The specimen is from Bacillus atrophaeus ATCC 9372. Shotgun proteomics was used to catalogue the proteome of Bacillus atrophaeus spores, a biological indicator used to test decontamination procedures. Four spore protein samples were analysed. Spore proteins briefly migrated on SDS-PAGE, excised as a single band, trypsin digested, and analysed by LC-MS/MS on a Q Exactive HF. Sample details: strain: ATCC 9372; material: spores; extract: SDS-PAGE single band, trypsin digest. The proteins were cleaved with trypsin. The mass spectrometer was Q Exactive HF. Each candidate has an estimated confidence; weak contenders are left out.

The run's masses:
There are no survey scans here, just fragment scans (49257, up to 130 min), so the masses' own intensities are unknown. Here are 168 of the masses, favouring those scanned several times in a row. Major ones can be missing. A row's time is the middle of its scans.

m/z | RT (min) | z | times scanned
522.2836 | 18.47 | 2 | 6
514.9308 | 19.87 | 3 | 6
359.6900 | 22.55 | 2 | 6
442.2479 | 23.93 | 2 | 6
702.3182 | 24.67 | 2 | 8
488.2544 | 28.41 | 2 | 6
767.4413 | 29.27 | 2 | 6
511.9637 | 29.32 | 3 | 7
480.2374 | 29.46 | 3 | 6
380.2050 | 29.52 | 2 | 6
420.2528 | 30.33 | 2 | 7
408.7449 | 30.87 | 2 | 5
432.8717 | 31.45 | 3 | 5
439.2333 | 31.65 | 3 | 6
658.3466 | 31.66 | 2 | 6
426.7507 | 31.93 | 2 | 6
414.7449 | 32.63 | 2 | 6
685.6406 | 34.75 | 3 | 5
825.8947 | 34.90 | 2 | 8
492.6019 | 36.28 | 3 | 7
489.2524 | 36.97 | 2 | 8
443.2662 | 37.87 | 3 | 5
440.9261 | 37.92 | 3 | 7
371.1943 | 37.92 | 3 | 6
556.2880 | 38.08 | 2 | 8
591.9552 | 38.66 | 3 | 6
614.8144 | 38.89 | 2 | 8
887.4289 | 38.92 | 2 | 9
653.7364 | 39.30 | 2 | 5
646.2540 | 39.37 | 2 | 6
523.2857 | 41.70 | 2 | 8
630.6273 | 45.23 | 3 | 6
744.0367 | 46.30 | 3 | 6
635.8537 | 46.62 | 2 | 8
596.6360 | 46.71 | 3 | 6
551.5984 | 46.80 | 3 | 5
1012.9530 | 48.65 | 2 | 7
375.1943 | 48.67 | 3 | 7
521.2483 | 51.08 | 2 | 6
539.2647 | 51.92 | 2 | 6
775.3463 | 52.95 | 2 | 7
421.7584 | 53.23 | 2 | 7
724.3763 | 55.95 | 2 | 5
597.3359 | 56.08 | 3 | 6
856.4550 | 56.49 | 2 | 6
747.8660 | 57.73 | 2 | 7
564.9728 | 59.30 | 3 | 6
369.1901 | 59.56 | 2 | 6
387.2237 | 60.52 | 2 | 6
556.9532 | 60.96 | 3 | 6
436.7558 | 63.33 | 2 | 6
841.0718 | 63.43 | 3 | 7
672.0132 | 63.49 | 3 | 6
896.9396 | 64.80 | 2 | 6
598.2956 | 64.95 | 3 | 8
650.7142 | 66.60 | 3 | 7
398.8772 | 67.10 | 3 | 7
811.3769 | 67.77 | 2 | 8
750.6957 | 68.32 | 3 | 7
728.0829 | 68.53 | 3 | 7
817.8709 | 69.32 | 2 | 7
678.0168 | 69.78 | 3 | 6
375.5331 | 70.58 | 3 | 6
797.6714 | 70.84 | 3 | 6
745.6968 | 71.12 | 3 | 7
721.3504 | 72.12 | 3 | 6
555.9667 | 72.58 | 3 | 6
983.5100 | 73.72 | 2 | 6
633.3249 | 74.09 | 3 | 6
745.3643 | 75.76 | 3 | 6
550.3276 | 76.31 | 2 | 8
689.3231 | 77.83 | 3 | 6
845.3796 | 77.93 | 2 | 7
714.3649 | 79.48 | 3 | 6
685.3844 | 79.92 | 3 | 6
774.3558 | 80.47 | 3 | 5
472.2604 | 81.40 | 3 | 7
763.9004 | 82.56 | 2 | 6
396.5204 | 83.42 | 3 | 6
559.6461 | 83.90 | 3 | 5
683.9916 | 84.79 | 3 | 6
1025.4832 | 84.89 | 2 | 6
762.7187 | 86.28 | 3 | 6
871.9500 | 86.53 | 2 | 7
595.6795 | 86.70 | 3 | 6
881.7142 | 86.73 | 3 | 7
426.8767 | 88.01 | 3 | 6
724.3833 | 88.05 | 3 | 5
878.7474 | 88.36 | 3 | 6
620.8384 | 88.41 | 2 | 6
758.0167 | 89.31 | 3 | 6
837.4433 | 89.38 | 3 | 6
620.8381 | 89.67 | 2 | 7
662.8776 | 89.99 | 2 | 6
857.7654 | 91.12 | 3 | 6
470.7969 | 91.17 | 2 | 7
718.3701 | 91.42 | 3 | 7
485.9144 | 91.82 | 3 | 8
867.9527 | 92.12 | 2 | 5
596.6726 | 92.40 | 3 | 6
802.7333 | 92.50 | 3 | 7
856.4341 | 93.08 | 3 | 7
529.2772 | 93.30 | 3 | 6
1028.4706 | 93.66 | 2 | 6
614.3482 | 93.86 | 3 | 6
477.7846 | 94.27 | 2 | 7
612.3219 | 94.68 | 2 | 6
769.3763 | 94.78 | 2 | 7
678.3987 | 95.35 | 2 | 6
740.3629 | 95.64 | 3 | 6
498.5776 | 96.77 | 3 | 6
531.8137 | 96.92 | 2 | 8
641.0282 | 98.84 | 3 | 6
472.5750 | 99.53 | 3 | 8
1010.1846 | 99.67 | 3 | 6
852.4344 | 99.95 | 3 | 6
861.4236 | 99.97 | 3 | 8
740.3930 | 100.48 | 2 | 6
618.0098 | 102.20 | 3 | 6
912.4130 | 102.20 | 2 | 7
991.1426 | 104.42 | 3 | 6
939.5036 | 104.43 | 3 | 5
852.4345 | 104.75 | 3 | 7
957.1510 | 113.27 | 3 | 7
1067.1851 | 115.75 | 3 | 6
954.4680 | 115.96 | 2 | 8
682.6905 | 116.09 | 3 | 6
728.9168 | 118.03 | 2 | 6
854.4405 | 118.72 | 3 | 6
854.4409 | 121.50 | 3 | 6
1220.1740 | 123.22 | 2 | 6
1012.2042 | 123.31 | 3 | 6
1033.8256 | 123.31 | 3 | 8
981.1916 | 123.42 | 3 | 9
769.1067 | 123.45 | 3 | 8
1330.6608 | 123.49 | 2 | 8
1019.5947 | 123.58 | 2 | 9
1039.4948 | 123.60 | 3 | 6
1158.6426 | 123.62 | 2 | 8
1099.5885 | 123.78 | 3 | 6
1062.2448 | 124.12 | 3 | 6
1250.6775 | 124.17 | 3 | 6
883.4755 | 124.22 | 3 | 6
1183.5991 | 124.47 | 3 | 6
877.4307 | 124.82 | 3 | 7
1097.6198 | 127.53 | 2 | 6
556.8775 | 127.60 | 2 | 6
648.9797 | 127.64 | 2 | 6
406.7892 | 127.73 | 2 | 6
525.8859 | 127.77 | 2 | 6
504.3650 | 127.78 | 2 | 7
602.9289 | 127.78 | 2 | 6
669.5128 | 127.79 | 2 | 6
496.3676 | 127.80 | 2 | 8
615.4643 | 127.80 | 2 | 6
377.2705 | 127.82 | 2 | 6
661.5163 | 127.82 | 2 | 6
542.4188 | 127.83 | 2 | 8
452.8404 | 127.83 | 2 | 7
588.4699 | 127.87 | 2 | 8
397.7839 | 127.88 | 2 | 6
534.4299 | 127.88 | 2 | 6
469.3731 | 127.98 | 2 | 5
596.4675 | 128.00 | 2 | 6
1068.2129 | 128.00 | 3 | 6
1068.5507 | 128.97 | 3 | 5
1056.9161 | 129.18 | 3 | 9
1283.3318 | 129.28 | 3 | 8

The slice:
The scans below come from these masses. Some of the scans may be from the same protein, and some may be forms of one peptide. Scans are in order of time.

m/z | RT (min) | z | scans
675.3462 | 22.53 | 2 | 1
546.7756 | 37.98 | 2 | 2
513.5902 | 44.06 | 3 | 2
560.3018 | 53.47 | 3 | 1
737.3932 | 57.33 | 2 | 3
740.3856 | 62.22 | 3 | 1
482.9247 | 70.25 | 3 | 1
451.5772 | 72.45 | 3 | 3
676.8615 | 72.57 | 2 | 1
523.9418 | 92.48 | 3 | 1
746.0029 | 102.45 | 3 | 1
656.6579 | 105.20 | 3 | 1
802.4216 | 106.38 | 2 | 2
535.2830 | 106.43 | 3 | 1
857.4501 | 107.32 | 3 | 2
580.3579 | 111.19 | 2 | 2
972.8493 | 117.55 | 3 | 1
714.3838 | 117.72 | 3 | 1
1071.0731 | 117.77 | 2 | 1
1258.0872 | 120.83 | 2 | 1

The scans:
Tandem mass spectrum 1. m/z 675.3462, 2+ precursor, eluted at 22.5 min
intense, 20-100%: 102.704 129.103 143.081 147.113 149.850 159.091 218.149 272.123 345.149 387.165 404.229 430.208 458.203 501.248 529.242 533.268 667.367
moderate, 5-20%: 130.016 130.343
Peak annotations: 147.113: y_1 +K, 218.149: y_2 +A, 529.242: b_4, 129.103: y_1-H2O, 501.248: a_4, 159.091: imm W
Top candidate: EVWNYNVNLAK
Match probability: 90%

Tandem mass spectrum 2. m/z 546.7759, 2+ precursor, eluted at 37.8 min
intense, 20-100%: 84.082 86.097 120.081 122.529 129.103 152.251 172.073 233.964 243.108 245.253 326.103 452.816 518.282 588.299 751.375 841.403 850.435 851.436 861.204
Peak annotations: 588.299: y_5, 751.375: y_6 +Y, 850.435: y_7 +V, 172.073: b_2 +NG, 243.108: b_3 +A, 86.097: imm L/I, 851.436: y_7 13C
Top candidate: NGAVYINGER
Match probability: 90%

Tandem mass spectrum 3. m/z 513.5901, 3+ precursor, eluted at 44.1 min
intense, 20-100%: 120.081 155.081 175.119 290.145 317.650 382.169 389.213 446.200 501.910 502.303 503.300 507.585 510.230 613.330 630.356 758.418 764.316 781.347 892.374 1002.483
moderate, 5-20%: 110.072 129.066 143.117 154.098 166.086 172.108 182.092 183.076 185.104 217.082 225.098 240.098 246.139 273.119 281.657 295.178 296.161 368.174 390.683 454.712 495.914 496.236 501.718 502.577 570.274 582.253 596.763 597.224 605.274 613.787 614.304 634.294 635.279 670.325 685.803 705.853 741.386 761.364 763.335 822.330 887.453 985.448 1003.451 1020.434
Peak annotations: 175.119: y_1 +R, 290.145: y_2 +D, 389.213: y_3 +V, 502.303: y_4 +L, 630.356: y_5 +Q, 758.418: y_6 +Q, 887.453: y_7 +E, 1002.483: y_8 +D, 570.274: y_9 2+ +H, 613.787: y_10 2+ +S, 670.325: y_11 2+ +L, 705.853: y_12 2+ +A, 781.347: b_7, 273.119: y_2-NH3, 613.330: y_5-NH3, 741.386: y_6-NH3, 985.448: y_8-NH3, 605.274: y_10-NH3 2+, 182.092: b_2-H2O, 183.076: b_2-NH3, 295.178: b_3-H2O, 296.161: b_3-NH3, 634.294: b_6-H2O, 635.279: b_6-NH3, 317.650: b_6-H2O 2+, 763.335: b_7-H2O, 764.316: b_7-NH3, 382.169: b_7-H2O 2+, 892.374: b_8-NH3, 446.200: b_8-H2O 2+, 1020.434: b_9-NH3, 510.230: b_9-H2O 2+, 172.108: a_2, 507.585: precursor-H2O 3+, 225.098: int SH, 110.072: imm H
Top candidate: QALSHDEQQLVDR
Match probability: 99%

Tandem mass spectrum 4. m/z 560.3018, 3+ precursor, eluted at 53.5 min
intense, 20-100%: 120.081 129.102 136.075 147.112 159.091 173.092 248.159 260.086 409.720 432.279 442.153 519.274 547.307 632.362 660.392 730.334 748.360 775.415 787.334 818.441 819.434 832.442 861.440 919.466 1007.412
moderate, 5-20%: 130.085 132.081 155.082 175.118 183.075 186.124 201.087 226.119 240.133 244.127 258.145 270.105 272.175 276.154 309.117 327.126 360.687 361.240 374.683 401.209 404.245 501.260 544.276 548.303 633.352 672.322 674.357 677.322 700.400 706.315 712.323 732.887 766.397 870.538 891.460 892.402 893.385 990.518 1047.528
Peak annotations: 147.112: y_1 +K, 276.154: y_2 +E, 404.245: y_3 +K, 519.274: y_4 +D, 632.362: y_5 +L, 818.441: y_6 +W, 409.720: y_6 2+, 766.397: y_14 2+, 677.322: b_7, 748.360: b_8 +A, 374.683: b_8 2+, 861.440: b_9 +I, 1047.528: b_10 +W, 129.102: y_1-H2O, 130.085: y_1-NH3, 258.145: y_2-H2O, 501.260: y_4-H2O, 401.209: y_6-NH3 2+, 186.124: int GK, 244.127: int DK, 120.081: imm F, 159.091: imm W
Top candidate: FGKTEGGAIWLDKEK
Match probability: 90%

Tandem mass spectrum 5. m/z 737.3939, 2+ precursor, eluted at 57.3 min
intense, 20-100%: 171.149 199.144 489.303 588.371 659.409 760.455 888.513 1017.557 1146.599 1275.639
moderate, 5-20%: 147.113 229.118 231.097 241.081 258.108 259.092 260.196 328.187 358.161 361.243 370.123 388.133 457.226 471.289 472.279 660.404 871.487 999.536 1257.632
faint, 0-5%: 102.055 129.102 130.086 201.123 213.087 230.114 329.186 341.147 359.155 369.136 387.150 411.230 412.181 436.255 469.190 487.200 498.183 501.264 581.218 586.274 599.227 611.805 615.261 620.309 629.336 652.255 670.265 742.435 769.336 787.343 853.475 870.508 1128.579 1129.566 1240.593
Peak annotations: 147.113: y_1 +K, 260.196: y_2 +L, 361.243: y_3 +T, 489.303: y_4 +Q, 588.371: y_5 +V, 659.409: y_6 +A, 760.455: y_7 +T, 888.513: y_8 +Q, 1017.557: y_9 +E, 1146.599: y_10 +E, 1275.639: y_11 +E, 199.144: b_2 +VV, 328.187: b_3 +E, 457.226: b_4 +E, 586.274: b_5 +E, 129.102: y_1-H2O, 130.086: y_1-NH3, 471.289: y_4-H2O, 472.279: y_4-NH3, 870.508: y_8-H2O, 871.487: y_8-NH3, 999.536: y_9-H2O, 1128.579: y_10-H2O, 1129.566: y_10-NH3, 1257.632: y_11-H2O, 171.149: a_2, 201.123: int VE-CO, 229.118: int VE, 230.114: int QT, 231.097: int EE-CO, 241.081: int EE-H2O, 258.108: int EQ, 259.092: int EE, 341.147: int EQT-H2O, 358.161: int VEE, 359.155: int EQT, 370.123: int EEE-H2O, 387.150: int EEQ, 388.133: int EEE, 487.200: int VEEE, 102.055: imm E
Top candidate: VVEEEQTAVQTLK
Match probability: 99%

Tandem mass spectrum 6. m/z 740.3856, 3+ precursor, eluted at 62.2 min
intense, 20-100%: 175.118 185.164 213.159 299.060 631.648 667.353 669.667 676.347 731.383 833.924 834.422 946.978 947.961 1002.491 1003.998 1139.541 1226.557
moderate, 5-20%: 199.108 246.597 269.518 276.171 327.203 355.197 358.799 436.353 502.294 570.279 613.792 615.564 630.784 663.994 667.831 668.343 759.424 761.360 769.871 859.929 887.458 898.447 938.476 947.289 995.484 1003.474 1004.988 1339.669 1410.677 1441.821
Compared with scan 3, the neutral mass is about 680.39 Da heavier. Recurring here: that scan's y_1, y_4, y_7, y_8, y_9 2+ and y_10 2+.
Peak annotations: 175.118: y_1 +R, 502.294: y_4 +LVD, 887.458: y_7 +EQQ, 1002.491: y_8 +D, 1139.541: y_9 +H, 570.279: y_9 2+, 1226.557: y_10 +S, 613.792: y_10 2+, 1339.669: y_11 +L, 1410.677: y_12 +A, 769.871: y_13 2+ +Q, 833.924: y_14 2+ +K, 898.447: y_15 2+ +E, 946.978: y_16 2+ +P, 631.648: y_16 3+, 1003.998: y_17 2+ +N, 669.667: y_17 3+, 213.159: b_2 +VL, 327.203: b_3 +N, 731.383: b_13 2+, 761.360: y_13-NH3 2+, 938.476: y_16-NH3 2+, 995.484: y_17-NH3 2+, 185.164: a_2, 355.197: int PEK, 834.422: y_14 2+ 13C
Top candidate: VLNPEKQALSHDEQQLVDR
Match probability: 99%

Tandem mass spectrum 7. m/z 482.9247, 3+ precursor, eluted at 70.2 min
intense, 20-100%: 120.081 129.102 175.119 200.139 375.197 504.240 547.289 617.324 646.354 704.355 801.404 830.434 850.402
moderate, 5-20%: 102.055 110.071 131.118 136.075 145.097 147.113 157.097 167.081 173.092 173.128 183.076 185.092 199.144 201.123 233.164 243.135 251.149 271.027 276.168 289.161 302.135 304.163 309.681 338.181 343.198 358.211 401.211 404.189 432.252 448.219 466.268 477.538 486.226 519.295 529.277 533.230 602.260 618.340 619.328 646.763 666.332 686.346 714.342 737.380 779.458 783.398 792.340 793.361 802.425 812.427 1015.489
Peak annotations: 175.119: y_1 +R, 375.197: y_3 +AE, 504.240: y_4 +E, 617.324: y_5 +L, 704.355: y_6 +S, 801.404: y_7 +P, 401.211: y_7 2+, 1015.489: y_9 +DV, 157.097: b_2 +VG, 304.163: b_3 +F, 432.252: b_4 +K, 547.289: b_5 +D, 646.354: b_6 +V, 830.434: b_8 +PS, 486.226: y_4-H2O, 686.346: y_6-H2O, 783.398: y_7-H2O, 529.277: b_5-H2O, 812.427: b_8-H2O, 129.102: a_2, 276.168: a_3, 519.295: a_5, 167.081: int PS-H2O, 173.128: int SL-CO, 185.092: int PS, 201.123: int SL, 243.135: int LE, 343.198: int KDV, 448.219: int GFKD, 102.055: imm E, 120.081: imm F
Top candidate: VGFKDVPSLEAER
Match probability: 99%

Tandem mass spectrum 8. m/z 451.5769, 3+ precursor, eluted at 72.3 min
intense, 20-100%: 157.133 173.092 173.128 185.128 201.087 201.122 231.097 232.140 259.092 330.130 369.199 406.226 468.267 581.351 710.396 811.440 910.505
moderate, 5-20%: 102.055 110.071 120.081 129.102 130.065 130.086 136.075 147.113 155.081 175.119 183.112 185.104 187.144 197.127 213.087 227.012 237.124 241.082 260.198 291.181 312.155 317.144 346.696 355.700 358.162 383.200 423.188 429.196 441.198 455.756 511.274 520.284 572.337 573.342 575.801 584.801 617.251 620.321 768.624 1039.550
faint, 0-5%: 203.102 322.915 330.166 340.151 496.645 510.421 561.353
Peak annotations: 175.119: y_1 +R, 232.140: y_2 +G, 369.199: y_3 +H, 185.104: y_3 2+, 468.267: y_4 +V, 581.351: y_5 +L, 291.181: y_5 2+, 710.396: y_6 +E, 355.700: y_6 2+, 811.440: y_7 +T, 406.226: y_7 2+, 910.505: y_8 +V, 455.756: y_8 2+, 1039.550: y_9 +E, 520.284: y_9 2+, 584.801: y_10 2+ +E, 620.321: y_11 2+ +A, 185.128: b_2 +LA, 346.696: y_6-H2O 2+, 511.274: y_9-H2O 2+, 575.801: y_10-H2O 2+, 157.133: a_2, 173.092: int AE-CO, 173.128: int VT-CO, 183.112: int VT-H2O, 201.087: int AE, 201.122: int VT, 203.102: int TE-CO, 213.087: int TE-H2O, 231.097: int TE, 241.082: int EE-H2O, 259.092: int EE, 312.155: int EVT-H2O, 330.130: int AEE, 330.166: int EVT, 340.151: int EEV-H2O, 358.162: int EEV, 429.196: int AEEV, 102.055: imm E, 110.071: imm H
Top candidate: LAEEVTELVHGR
Match probability: 99%

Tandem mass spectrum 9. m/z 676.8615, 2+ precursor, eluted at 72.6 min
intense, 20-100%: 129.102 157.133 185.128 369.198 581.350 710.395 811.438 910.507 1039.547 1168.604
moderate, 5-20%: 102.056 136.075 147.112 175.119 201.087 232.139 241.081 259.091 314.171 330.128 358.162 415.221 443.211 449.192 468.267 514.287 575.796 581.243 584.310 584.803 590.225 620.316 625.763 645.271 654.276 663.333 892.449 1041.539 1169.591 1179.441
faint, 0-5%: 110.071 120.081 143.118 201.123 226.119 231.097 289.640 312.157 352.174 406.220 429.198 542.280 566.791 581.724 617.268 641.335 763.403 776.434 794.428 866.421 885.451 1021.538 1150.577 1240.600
The same neutral mass as scan 8, in a different charge state and at about the same time. The peaks in common include scan 8's y_5, y_6, y_7, y_7 2+, y_8, y_9, y_10 2+ and y_11 2+.
Peak annotations: 175.119: y_1 +R, 232.139: y_2 +G, 369.198: y_3 +H, 468.267: y_4 +V, 581.350: y_5 +L, 710.395: y_6 +E, 811.438: y_7 +T, 406.220: y_7 2+, 910.507: y_8 +V, 1039.547: y_9 +E, 1168.604: y_10 +E, 584.803: y_10 2+, 620.316: y_11 2+ +A, 185.128: b_2 +LA, 314.171: b_3 +E, 443.211: b_4 +E, 542.280: b_5 +V, 885.451: b_8 +TEL, 352.174: y_3-NH3, 1021.538: y_9-H2O, 1150.577: y_10-H2O, 575.796: y_10-H2O 2+, 157.133: a_2, 514.287: a_5, 201.087: int AE, 201.123: int VT, 231.097: int TE, 241.081: int EE-H2O, 259.091: int EE, 330.128: int AEE, 358.162: int EEV, 429.198: int AEEV, 102.056: imm E, 110.071: imm H
Top candidate: LAEEVTELVHGR
Match probability: 99%

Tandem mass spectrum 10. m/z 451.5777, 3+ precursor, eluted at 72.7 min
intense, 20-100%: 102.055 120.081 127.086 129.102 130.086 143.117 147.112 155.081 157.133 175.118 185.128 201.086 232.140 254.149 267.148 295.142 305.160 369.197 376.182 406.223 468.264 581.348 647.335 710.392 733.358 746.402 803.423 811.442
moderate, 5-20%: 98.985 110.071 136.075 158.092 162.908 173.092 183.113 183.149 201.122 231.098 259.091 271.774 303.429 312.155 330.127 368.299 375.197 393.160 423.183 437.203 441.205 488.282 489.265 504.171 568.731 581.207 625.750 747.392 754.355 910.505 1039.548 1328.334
The same precursor as scan 8 and at about the same time. The peaks in common include scan 8's y_3, y_4, y_5, y_6, y_7, y_7 2+, y_8 and y_9.
Peak annotations: 175.118: y_1 +R, 232.140: y_2 +G, 369.197: y_3 +H, 468.264: y_4 +V, 581.348: y_5 +L, 710.392: y_6 +E, 811.442: y_7 +T, 406.223: y_7 2+, 910.505: y_8 +V, 1039.548: y_9 +E, 185.128: b_2 +LA, 158.092: y_1-NH3, 754.355: b_7-H2O, 157.133: a_2, 330.127: int AEE, 102.055: imm E, 110.071: imm H
Top candidate: LAEEVTELVHGR
Match probability: 99%

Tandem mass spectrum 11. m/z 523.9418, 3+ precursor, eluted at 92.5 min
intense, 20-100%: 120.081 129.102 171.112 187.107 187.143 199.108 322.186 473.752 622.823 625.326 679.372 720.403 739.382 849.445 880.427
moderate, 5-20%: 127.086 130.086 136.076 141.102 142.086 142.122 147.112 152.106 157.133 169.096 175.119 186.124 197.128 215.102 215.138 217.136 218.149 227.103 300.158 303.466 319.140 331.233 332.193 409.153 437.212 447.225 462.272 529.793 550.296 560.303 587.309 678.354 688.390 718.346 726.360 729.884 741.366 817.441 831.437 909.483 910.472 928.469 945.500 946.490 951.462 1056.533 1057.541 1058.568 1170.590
Peak annotations: 147.112: y_1 +K, 218.149: y_2 +A, 331.233: y_3 +L, 462.272: y_4 +M, 625.326: y_5 +Y, 739.382: y_6 +N, 909.483: y_8 +GI, 1170.590: y_10 +NF, 678.354: y_12 2+ +GK, 215.102: b_2 +DV, 718.346: b_7, 831.437: b_8 +I, 129.102: y_1-H2O, 130.086: y_1-NH3, 187.107: a_2, 319.140: int NFG, 409.153: int NYM, 120.081: imm F, 136.076: imm Y
Top candidate: DVGKNFGINYMLAK
Match probability: 99%
Likely also present: LTIADLQEKIDNAK [z=3] - 215.138: b_2, 332.193: y_3, 560.303: y_5, 817.441: y_7, 945.500: y_8

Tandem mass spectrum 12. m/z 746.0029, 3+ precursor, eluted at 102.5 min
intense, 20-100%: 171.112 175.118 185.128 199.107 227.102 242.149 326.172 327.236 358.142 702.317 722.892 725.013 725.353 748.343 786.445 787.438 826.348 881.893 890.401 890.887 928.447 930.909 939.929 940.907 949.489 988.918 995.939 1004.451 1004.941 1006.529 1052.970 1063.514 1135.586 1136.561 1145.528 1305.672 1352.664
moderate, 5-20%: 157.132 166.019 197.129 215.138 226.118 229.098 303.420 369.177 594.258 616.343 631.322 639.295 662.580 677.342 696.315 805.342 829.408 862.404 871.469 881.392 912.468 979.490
Peak annotations: no assignments
Top candidate: none found

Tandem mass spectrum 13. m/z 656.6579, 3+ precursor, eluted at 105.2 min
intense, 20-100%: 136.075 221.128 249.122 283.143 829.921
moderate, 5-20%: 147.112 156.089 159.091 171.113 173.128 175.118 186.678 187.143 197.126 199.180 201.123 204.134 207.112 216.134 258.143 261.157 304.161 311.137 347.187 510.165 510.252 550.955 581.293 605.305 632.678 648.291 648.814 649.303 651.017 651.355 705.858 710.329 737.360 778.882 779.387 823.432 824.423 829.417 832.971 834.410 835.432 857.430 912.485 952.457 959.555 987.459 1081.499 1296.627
Peak annotations: 147.112: y_1 +K, 347.187: y_3 +AE, 510.252: y_4 +Y, 581.293: y_5 +A, 710.329: y_6 +E, 952.457: y_8 +EI, 1081.499: y_9 +E, 605.305: y_10 2+ +K, 1296.627: y_11 +S, 648.814: y_11 2+, 778.882: y_13 2+ +FL, 829.417: y_14 2+ +T, 311.137: b_2 +YF, 258.143: y_2-H2O, 283.143: a_2, 173.128: int LS-CO, 201.123: int LS, 216.134: int SK, 221.128: int FT-CO, 249.122: int FT, 261.157: int FL, 136.075: imm Y, 779.387: y_13 2+ 13C, 829.921: y_14 2+ 13C
Top candidate: YFTFLSKEEIEAYAEK
Match probability: 99%

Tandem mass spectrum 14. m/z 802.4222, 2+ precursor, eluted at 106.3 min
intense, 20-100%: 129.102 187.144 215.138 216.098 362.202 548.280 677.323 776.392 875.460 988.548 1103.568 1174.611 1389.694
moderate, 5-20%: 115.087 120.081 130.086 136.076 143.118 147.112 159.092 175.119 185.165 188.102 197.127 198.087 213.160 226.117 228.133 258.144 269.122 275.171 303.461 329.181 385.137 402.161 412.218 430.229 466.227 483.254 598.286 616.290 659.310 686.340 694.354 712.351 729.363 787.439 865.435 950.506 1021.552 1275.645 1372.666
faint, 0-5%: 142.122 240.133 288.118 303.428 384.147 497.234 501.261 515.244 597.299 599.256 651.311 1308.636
Peak annotations: 147.112: y_1 +K, 275.171: y_2 +Q, 362.202: y_3 +S, 548.280: y_4 +W, 677.323: y_5 +E, 776.392: y_6 +V, 875.460: y_7 +V, 988.548: y_8 +I, 1103.568: y_9 +D, 1174.611: y_10 +A, 1275.645: y_11 +T, 1389.694: y_12 +N, 215.138: b_2 +TL, 329.181: b_3 +N, 430.229: b_4 +T, 501.261: b_5 +A, 616.290: b_6 +D, 129.102: y_1-H2O, 130.086: y_1-NH3, 258.144: y_2-NH3, 659.310: y_5-H2O, 1372.666: y_12-NH3, 686.340: y_12-H2O 2+, 197.127: b_2-H2O, 412.218: b_4-H2O, 483.254: b_5-H2O, 598.286: b_6-H2O, 712.351: b_7-NH3, 187.144: a_2, 185.165: int IV-CO, 188.102: int NT-CO, 198.087: int NT-H2O, 213.160: int IV, 216.098: int NT, 228.133: int LN, 288.118: int TAD, 402.161: int NTAD, 159.092: imm W
Top candidate: TLNTADIVVEWSQK
Match probability: 99%

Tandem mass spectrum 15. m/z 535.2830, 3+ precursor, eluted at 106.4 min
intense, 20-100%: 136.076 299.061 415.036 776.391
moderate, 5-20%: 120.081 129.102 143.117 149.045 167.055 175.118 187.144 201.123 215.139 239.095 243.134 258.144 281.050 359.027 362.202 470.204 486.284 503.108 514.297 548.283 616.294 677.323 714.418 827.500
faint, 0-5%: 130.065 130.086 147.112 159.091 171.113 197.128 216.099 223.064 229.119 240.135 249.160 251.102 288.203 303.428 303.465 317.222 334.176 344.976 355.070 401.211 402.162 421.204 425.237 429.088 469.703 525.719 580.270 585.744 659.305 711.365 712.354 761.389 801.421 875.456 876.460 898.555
Same neutral mass as scan 14, in a different charge state and at about the same time. The peaks in common include scan 14's b_2, b_6, y_1, y_3, y_4, y_5, y_6 and y_7.
Peak annotations: 147.112: y_1 +K, 362.202: y_3 +SQ, 548.283: y_4 +W, 677.323: y_5 +E, 776.391: y_6 +V, 875.456: y_7 +V, 215.139: b_2 +TL, 616.294: b_6, 129.102: y_1-H2O, 130.086: y_1-NH3, 258.144: y_2-NH3, 197.128: b_2-H2O, 711.365: b_7-H2O, 712.354: b_7-NH3, 187.144: a_2, 402.162: int NTAD, 159.091: imm W, 876.460: y_7 13C
Top candidate: TLNTADIVVEWSQK
Match probability: 99%

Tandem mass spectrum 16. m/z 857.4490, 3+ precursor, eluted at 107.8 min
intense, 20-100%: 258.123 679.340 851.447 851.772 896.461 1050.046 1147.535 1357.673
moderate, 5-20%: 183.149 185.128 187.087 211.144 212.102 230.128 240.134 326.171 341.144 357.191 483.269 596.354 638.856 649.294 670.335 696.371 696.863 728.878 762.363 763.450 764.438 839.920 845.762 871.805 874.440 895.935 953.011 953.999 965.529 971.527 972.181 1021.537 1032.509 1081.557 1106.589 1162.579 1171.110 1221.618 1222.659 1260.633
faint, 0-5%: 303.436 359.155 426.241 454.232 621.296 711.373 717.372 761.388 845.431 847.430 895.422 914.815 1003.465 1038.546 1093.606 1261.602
Peak annotations: 763.450: y_6, 638.856: y_10 2+, 696.371: y_11 2+ +D, 839.920: y_14 2+ +SAE, 896.461: y_15 2+ +L, 953.011: y_16 2+ +I, 1021.537: y_17 2+ +H, 1050.046: y_18 2+ +G, 1106.589: y_19 2+ +I, 1171.110: y_20 2+ +E, 1221.618: y_21 2+ +T, 359.155: b_3 +QTE, 212.102: b_2-H2O, 341.144: b_3-H2O, 454.232: b_4-H2O, 649.294: b_6-NH3, 761.388: b_7-H2O, 1162.579: b_11-NH3, 895.422: b_16-H2O 2+, 895.935: b_16-NH3 2+, 851.447: precursor-H2O 3+, 851.772: precursor-NH3 3+
Top candidate: QTEIGHILSAEDRIEDQFTVLR
Match probability: 99%

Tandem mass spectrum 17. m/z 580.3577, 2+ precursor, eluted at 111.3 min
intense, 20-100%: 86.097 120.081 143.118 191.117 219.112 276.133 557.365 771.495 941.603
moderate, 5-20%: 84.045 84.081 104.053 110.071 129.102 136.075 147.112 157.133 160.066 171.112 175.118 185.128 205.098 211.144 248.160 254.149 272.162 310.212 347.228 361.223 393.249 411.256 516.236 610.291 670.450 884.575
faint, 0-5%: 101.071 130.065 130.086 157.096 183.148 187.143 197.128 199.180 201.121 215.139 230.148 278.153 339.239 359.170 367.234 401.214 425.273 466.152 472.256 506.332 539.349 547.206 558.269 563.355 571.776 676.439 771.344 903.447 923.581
Peak annotations: 147.112: y_1 +K, 248.160: y_2 +T, 347.228: y_3 +V, 557.365: y_5 +PL, 670.450: y_6 +I, 771.495: y_7 +T, 884.575: y_8 +L, 941.603: y_9 +G, 219.112: b_2 +AF, 276.133: b_3 +G, 129.102: y_1-H2O, 130.086: y_1-NH3, 230.148: y_2-H2O, 539.349: y_5-H2O, 923.581: y_9-H2O, 472.256: b_5-H2O, 191.117: a_2, 143.118: int GL-CO, 171.112: int GL, 183.148: int IP-CO, 187.143: int LT-CO, 197.128: int LT-H2O, 201.121: int VT, 205.098: int FG, 211.144: int IP, 215.139: int LT, 254.149: int GLT-H2O, 272.162: int GLT, 310.212: int PLV, 411.256: int PLVT, 425.273: int LTIP, 84.081: imm K-NH3, 86.097: imm L/I, 120.081: imm F
Top candidate: AFGLTIPLVTK
Match probability: 99%

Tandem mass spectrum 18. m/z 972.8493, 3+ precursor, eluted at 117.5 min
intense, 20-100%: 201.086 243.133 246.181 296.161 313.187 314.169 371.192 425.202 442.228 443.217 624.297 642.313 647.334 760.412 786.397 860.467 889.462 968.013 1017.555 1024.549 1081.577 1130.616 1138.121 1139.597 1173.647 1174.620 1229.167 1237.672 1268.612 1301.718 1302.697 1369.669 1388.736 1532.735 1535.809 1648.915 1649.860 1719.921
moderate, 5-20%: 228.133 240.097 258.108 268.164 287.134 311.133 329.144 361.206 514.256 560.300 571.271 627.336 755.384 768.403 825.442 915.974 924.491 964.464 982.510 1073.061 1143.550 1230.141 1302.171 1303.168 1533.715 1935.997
Peak annotations: 246.181: y_2 +VK, 361.206: y_3 +D, 560.300: y_5 +AQ, 647.334: y_6 +S, 760.412: y_7 +L, 889.462: y_8 +E, 1017.555: y_9 +K, 1301.718: y_12 +GNI, 1388.736: y_13 +S, 1535.809: y_14 +F, 768.403: y_14 2+, 1648.915: y_15 +L, 1719.921: y_16 +A, 860.467: y_16 2+, 924.491: y_17 2+ +Q, 968.013: y_18 2+ +S, 1024.549: y_19 2+ +I, 1081.577: y_20 2+ +N, 1138.121: y_21 2+ +I, 1173.647: y_22 2+ +A, 1237.672: y_23 2+ +Q, 1302.171: y_24 2+ +E, 201.086: b_2 +EA, 314.169: b_3 +L, 443.217: b_4 +E, 571.271: b_5 +Q, 642.313: b_6 +A, 755.384: b_7 +I, 982.510: b_9 +NI, 915.974: y_17-NH3 2+, 1073.061: y_20-NH3 2+, 1229.167: y_23-NH3 2+, 296.161: b_3-H2O, 425.202: b_4-H2O, 624.297: b_6-H2O, 228.133: int IN, 240.097: int EQ-H2O, 243.133: int LE, 258.108: int EQ, 287.134: int SQA, 311.133: int EQA-H2O, 313.187: int QAI, 329.144: int EQA, 371.192: int LEQ, 442.228: int ALEQ
Top candidate: EALEQAINISQALFSGNIKELSAQDVK
Match probability: 99%

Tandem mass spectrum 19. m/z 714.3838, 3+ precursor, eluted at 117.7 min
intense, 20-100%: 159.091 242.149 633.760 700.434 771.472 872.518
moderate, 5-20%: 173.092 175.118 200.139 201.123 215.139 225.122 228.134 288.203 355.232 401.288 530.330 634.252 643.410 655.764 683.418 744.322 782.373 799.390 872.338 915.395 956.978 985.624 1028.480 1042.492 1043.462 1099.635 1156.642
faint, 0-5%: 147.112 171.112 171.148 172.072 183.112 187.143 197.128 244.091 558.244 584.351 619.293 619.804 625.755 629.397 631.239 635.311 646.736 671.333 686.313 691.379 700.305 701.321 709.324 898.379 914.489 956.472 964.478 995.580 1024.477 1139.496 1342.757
Peak annotations: 175.118: y_1 +R, 288.203: y_2 +I, 401.288: y_3 +L, 530.330: y_4 +E, 643.410: y_5 +L, 700.434: y_6 +G, 771.472: y_7 +A, 872.518: y_8 +T, 1099.635: y_10 +NI, 1342.757: y_12 +WG, 242.149: b_2 +LQ, 355.232: b_3 +I, 671.333: b_7, 799.390: b_8 +Q, 1042.492: b_10 +WG, 683.418: y_6-NH3, 225.122: b_2-NH3, 782.373: b_8-NH3, 1024.477: b_10-H2O, 1139.496: b_11-NH3, 171.112: int IG, 172.072: int GN, 173.092: int TA, 187.143: int IT-CO, 197.128: int IT-H2O, 200.139: int NI-CO, 215.139: int IT, 228.134: int NI, 244.091: int DQ, 159.091: imm W
Top candidate: LQIGGSDQWGNITAGLELIR
Match probability: 99%

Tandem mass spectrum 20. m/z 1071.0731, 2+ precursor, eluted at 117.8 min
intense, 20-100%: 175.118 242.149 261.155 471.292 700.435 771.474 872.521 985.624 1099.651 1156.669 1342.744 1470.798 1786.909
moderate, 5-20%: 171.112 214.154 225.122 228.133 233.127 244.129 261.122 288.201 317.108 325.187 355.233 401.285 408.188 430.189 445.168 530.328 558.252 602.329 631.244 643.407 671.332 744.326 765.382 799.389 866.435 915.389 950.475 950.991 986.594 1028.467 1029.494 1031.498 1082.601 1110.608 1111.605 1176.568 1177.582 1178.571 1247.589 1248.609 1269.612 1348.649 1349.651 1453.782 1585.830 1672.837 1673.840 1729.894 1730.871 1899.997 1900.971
The same neutral mass as scan 19, at another charge and at about the same time. Shared peaks include scan 19's y_3, y_4, y_5, y_6, y_7, y_8, y_10 and y_12.
Peak annotations: 175.118: y_1 +R, 288.201: y_2 +I, 401.285: y_3 +L, 530.328: y_4 +E, 643.407: y_5 +L, 700.435: y_6 +G, 771.474: y_7 +A, 872.521: y_8 +T, 1099.651: y_10 +NI, 1156.669: y_11 +G, 1342.744: y_12 +W, 1470.798: y_13 +Q, 1585.830: y_14 +D, 1672.837: y_15 +S, 1729.894: y_16 +G, 1786.909: y_17 +G, 1899.997: y_18 +I, 242.149: b_2 +LQ, 355.233: b_3 +I, 671.332: b_7, 799.389: b_8 +Q, 1269.612: b_12, 1082.601: y_10-NH3, 1453.782: y_13-NH3, 225.122: b_2-NH3, 214.154: a_2, 171.112: int IG, 228.133: int NI, 317.108: int GGSD, 1673.840: y_15 13C
Top candidate: LQIGGSDQWGNITAGLELIR
Match probability: 99%
Likely also present: TLKVELNNPTPYFTQLTAFYTYMPINK [z=3] - 261.155: y_2, 471.292: y_4, 602.329: y_5, 1110.608: b_10, 1176.568: y_9, 1348.649: y_11

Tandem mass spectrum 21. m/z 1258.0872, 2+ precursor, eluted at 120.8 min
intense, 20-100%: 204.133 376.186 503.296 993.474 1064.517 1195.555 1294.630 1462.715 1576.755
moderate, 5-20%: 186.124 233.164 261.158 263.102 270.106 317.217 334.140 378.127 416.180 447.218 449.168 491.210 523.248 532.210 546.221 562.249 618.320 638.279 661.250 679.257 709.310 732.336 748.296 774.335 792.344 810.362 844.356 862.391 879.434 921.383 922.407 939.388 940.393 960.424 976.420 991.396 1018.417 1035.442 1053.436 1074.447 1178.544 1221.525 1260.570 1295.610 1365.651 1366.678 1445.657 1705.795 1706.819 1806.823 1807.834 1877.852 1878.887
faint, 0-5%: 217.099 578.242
Peak annotations: 204.133: y_2 +GK, 317.217: y_3 +I, 503.296: y_4 +W, 618.320: y_5 +D, 879.434: y_7 +NF, 993.474: y_8 +N, 1064.517: y_9 +A, 1195.555: y_10 +M, 1294.630: y_11 +V, 1365.651: y_12 +A, 1462.715: y_13 +P, 1576.755: y_14 +N, 1705.795: y_15 +E, 1806.823: y_16 +T, 1877.852: y_17 +A, 261.158: b_2 +FL, 376.186: b_3 +D, 523.248: b_4 +F, 638.279: b_5 +D, 709.310: b_6 +A, 810.362: b_7 +T, 1053.436: b_9 +EN, 1221.525: b_11 +PA, 186.124: y_2-H2O, 1178.544: y_10-NH3, 792.344: b_7-H2O, 921.383: b_8-H2O, 1035.442: b_9-H2O, 233.164: a_2, 263.102: int DF, 334.140: int FDA, 378.127: int DFD, 449.168: int DFDA, 491.210: int LDFD, 1807.834: y_16 13C
Top candidate: FLDFDATENPAVMANNFDWIGK
Match probability: 99%

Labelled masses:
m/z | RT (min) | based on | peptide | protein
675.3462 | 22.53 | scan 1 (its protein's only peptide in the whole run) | EVWNYNVNLAK | DUF4015 domain-containing protein (A0ABN3Z7S3) (rests on one peptide)
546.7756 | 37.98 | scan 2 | NGAVYINGER | tyrS
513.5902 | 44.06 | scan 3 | QALSHDEQQLVDR | htpX
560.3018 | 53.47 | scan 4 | FGKTEGGAIWLDKEK | tyrS
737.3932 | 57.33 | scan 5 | VVEEEQTAVQTLK | htpX
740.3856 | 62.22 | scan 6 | VLNPEKQALSHDEQQLVDR | htpX
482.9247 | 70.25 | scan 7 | VGFKDVPSLEAER | tyrS
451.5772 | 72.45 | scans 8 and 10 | LAEEVTELVHGR | tyrS
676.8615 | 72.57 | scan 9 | LAEEVTELVHGR | tyrS
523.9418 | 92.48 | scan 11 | DVGKNFGINYMLAK | tyrS
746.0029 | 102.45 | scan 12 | unknown | -
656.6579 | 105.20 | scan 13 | YFTFLSKEEIEAYAEK | tyrS
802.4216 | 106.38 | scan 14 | TLNTADIVVEWSQK | tyrS
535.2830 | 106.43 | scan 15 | TLNTADIVVEWSQK | tyrS
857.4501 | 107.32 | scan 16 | QTEIGHILSAEDRIEDQFTVLR | tyrS
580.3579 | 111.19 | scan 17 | AFGLTIPLVTK | tyrS
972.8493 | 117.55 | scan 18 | EALEQAINISQALFSGNIKELSAQDVK | tyrS
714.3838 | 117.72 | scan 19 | LQIGGSDQWGNITAGLELIR | tyrS
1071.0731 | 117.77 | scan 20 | LQIGGSDQWGNITAGLELIR | tyrS
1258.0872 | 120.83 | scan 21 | FLDFDATENPAVMANNFDWIGK | tyrS

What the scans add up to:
- Scans 2, 4, 7, 8, 9, 10, 11, 13, 14, 15, 16, 17, 18, 19, 20 and 21: 12 peptides of Tyrosine--tRNA ligase (tyrS, A0ABM5LZV2). These scans cover residues 88-101, 109-130, 139-152, 189-208, 217-227, 233-247, 271-286, 300-351 and 379-410 of its 422 residues.
- Scans 3, 5 and 6: 3 peptides of Protease HtpX homolog (htpX, A0ABM5LVH3). These scans cover residues 78-96 and 260-272 of its 298 residues.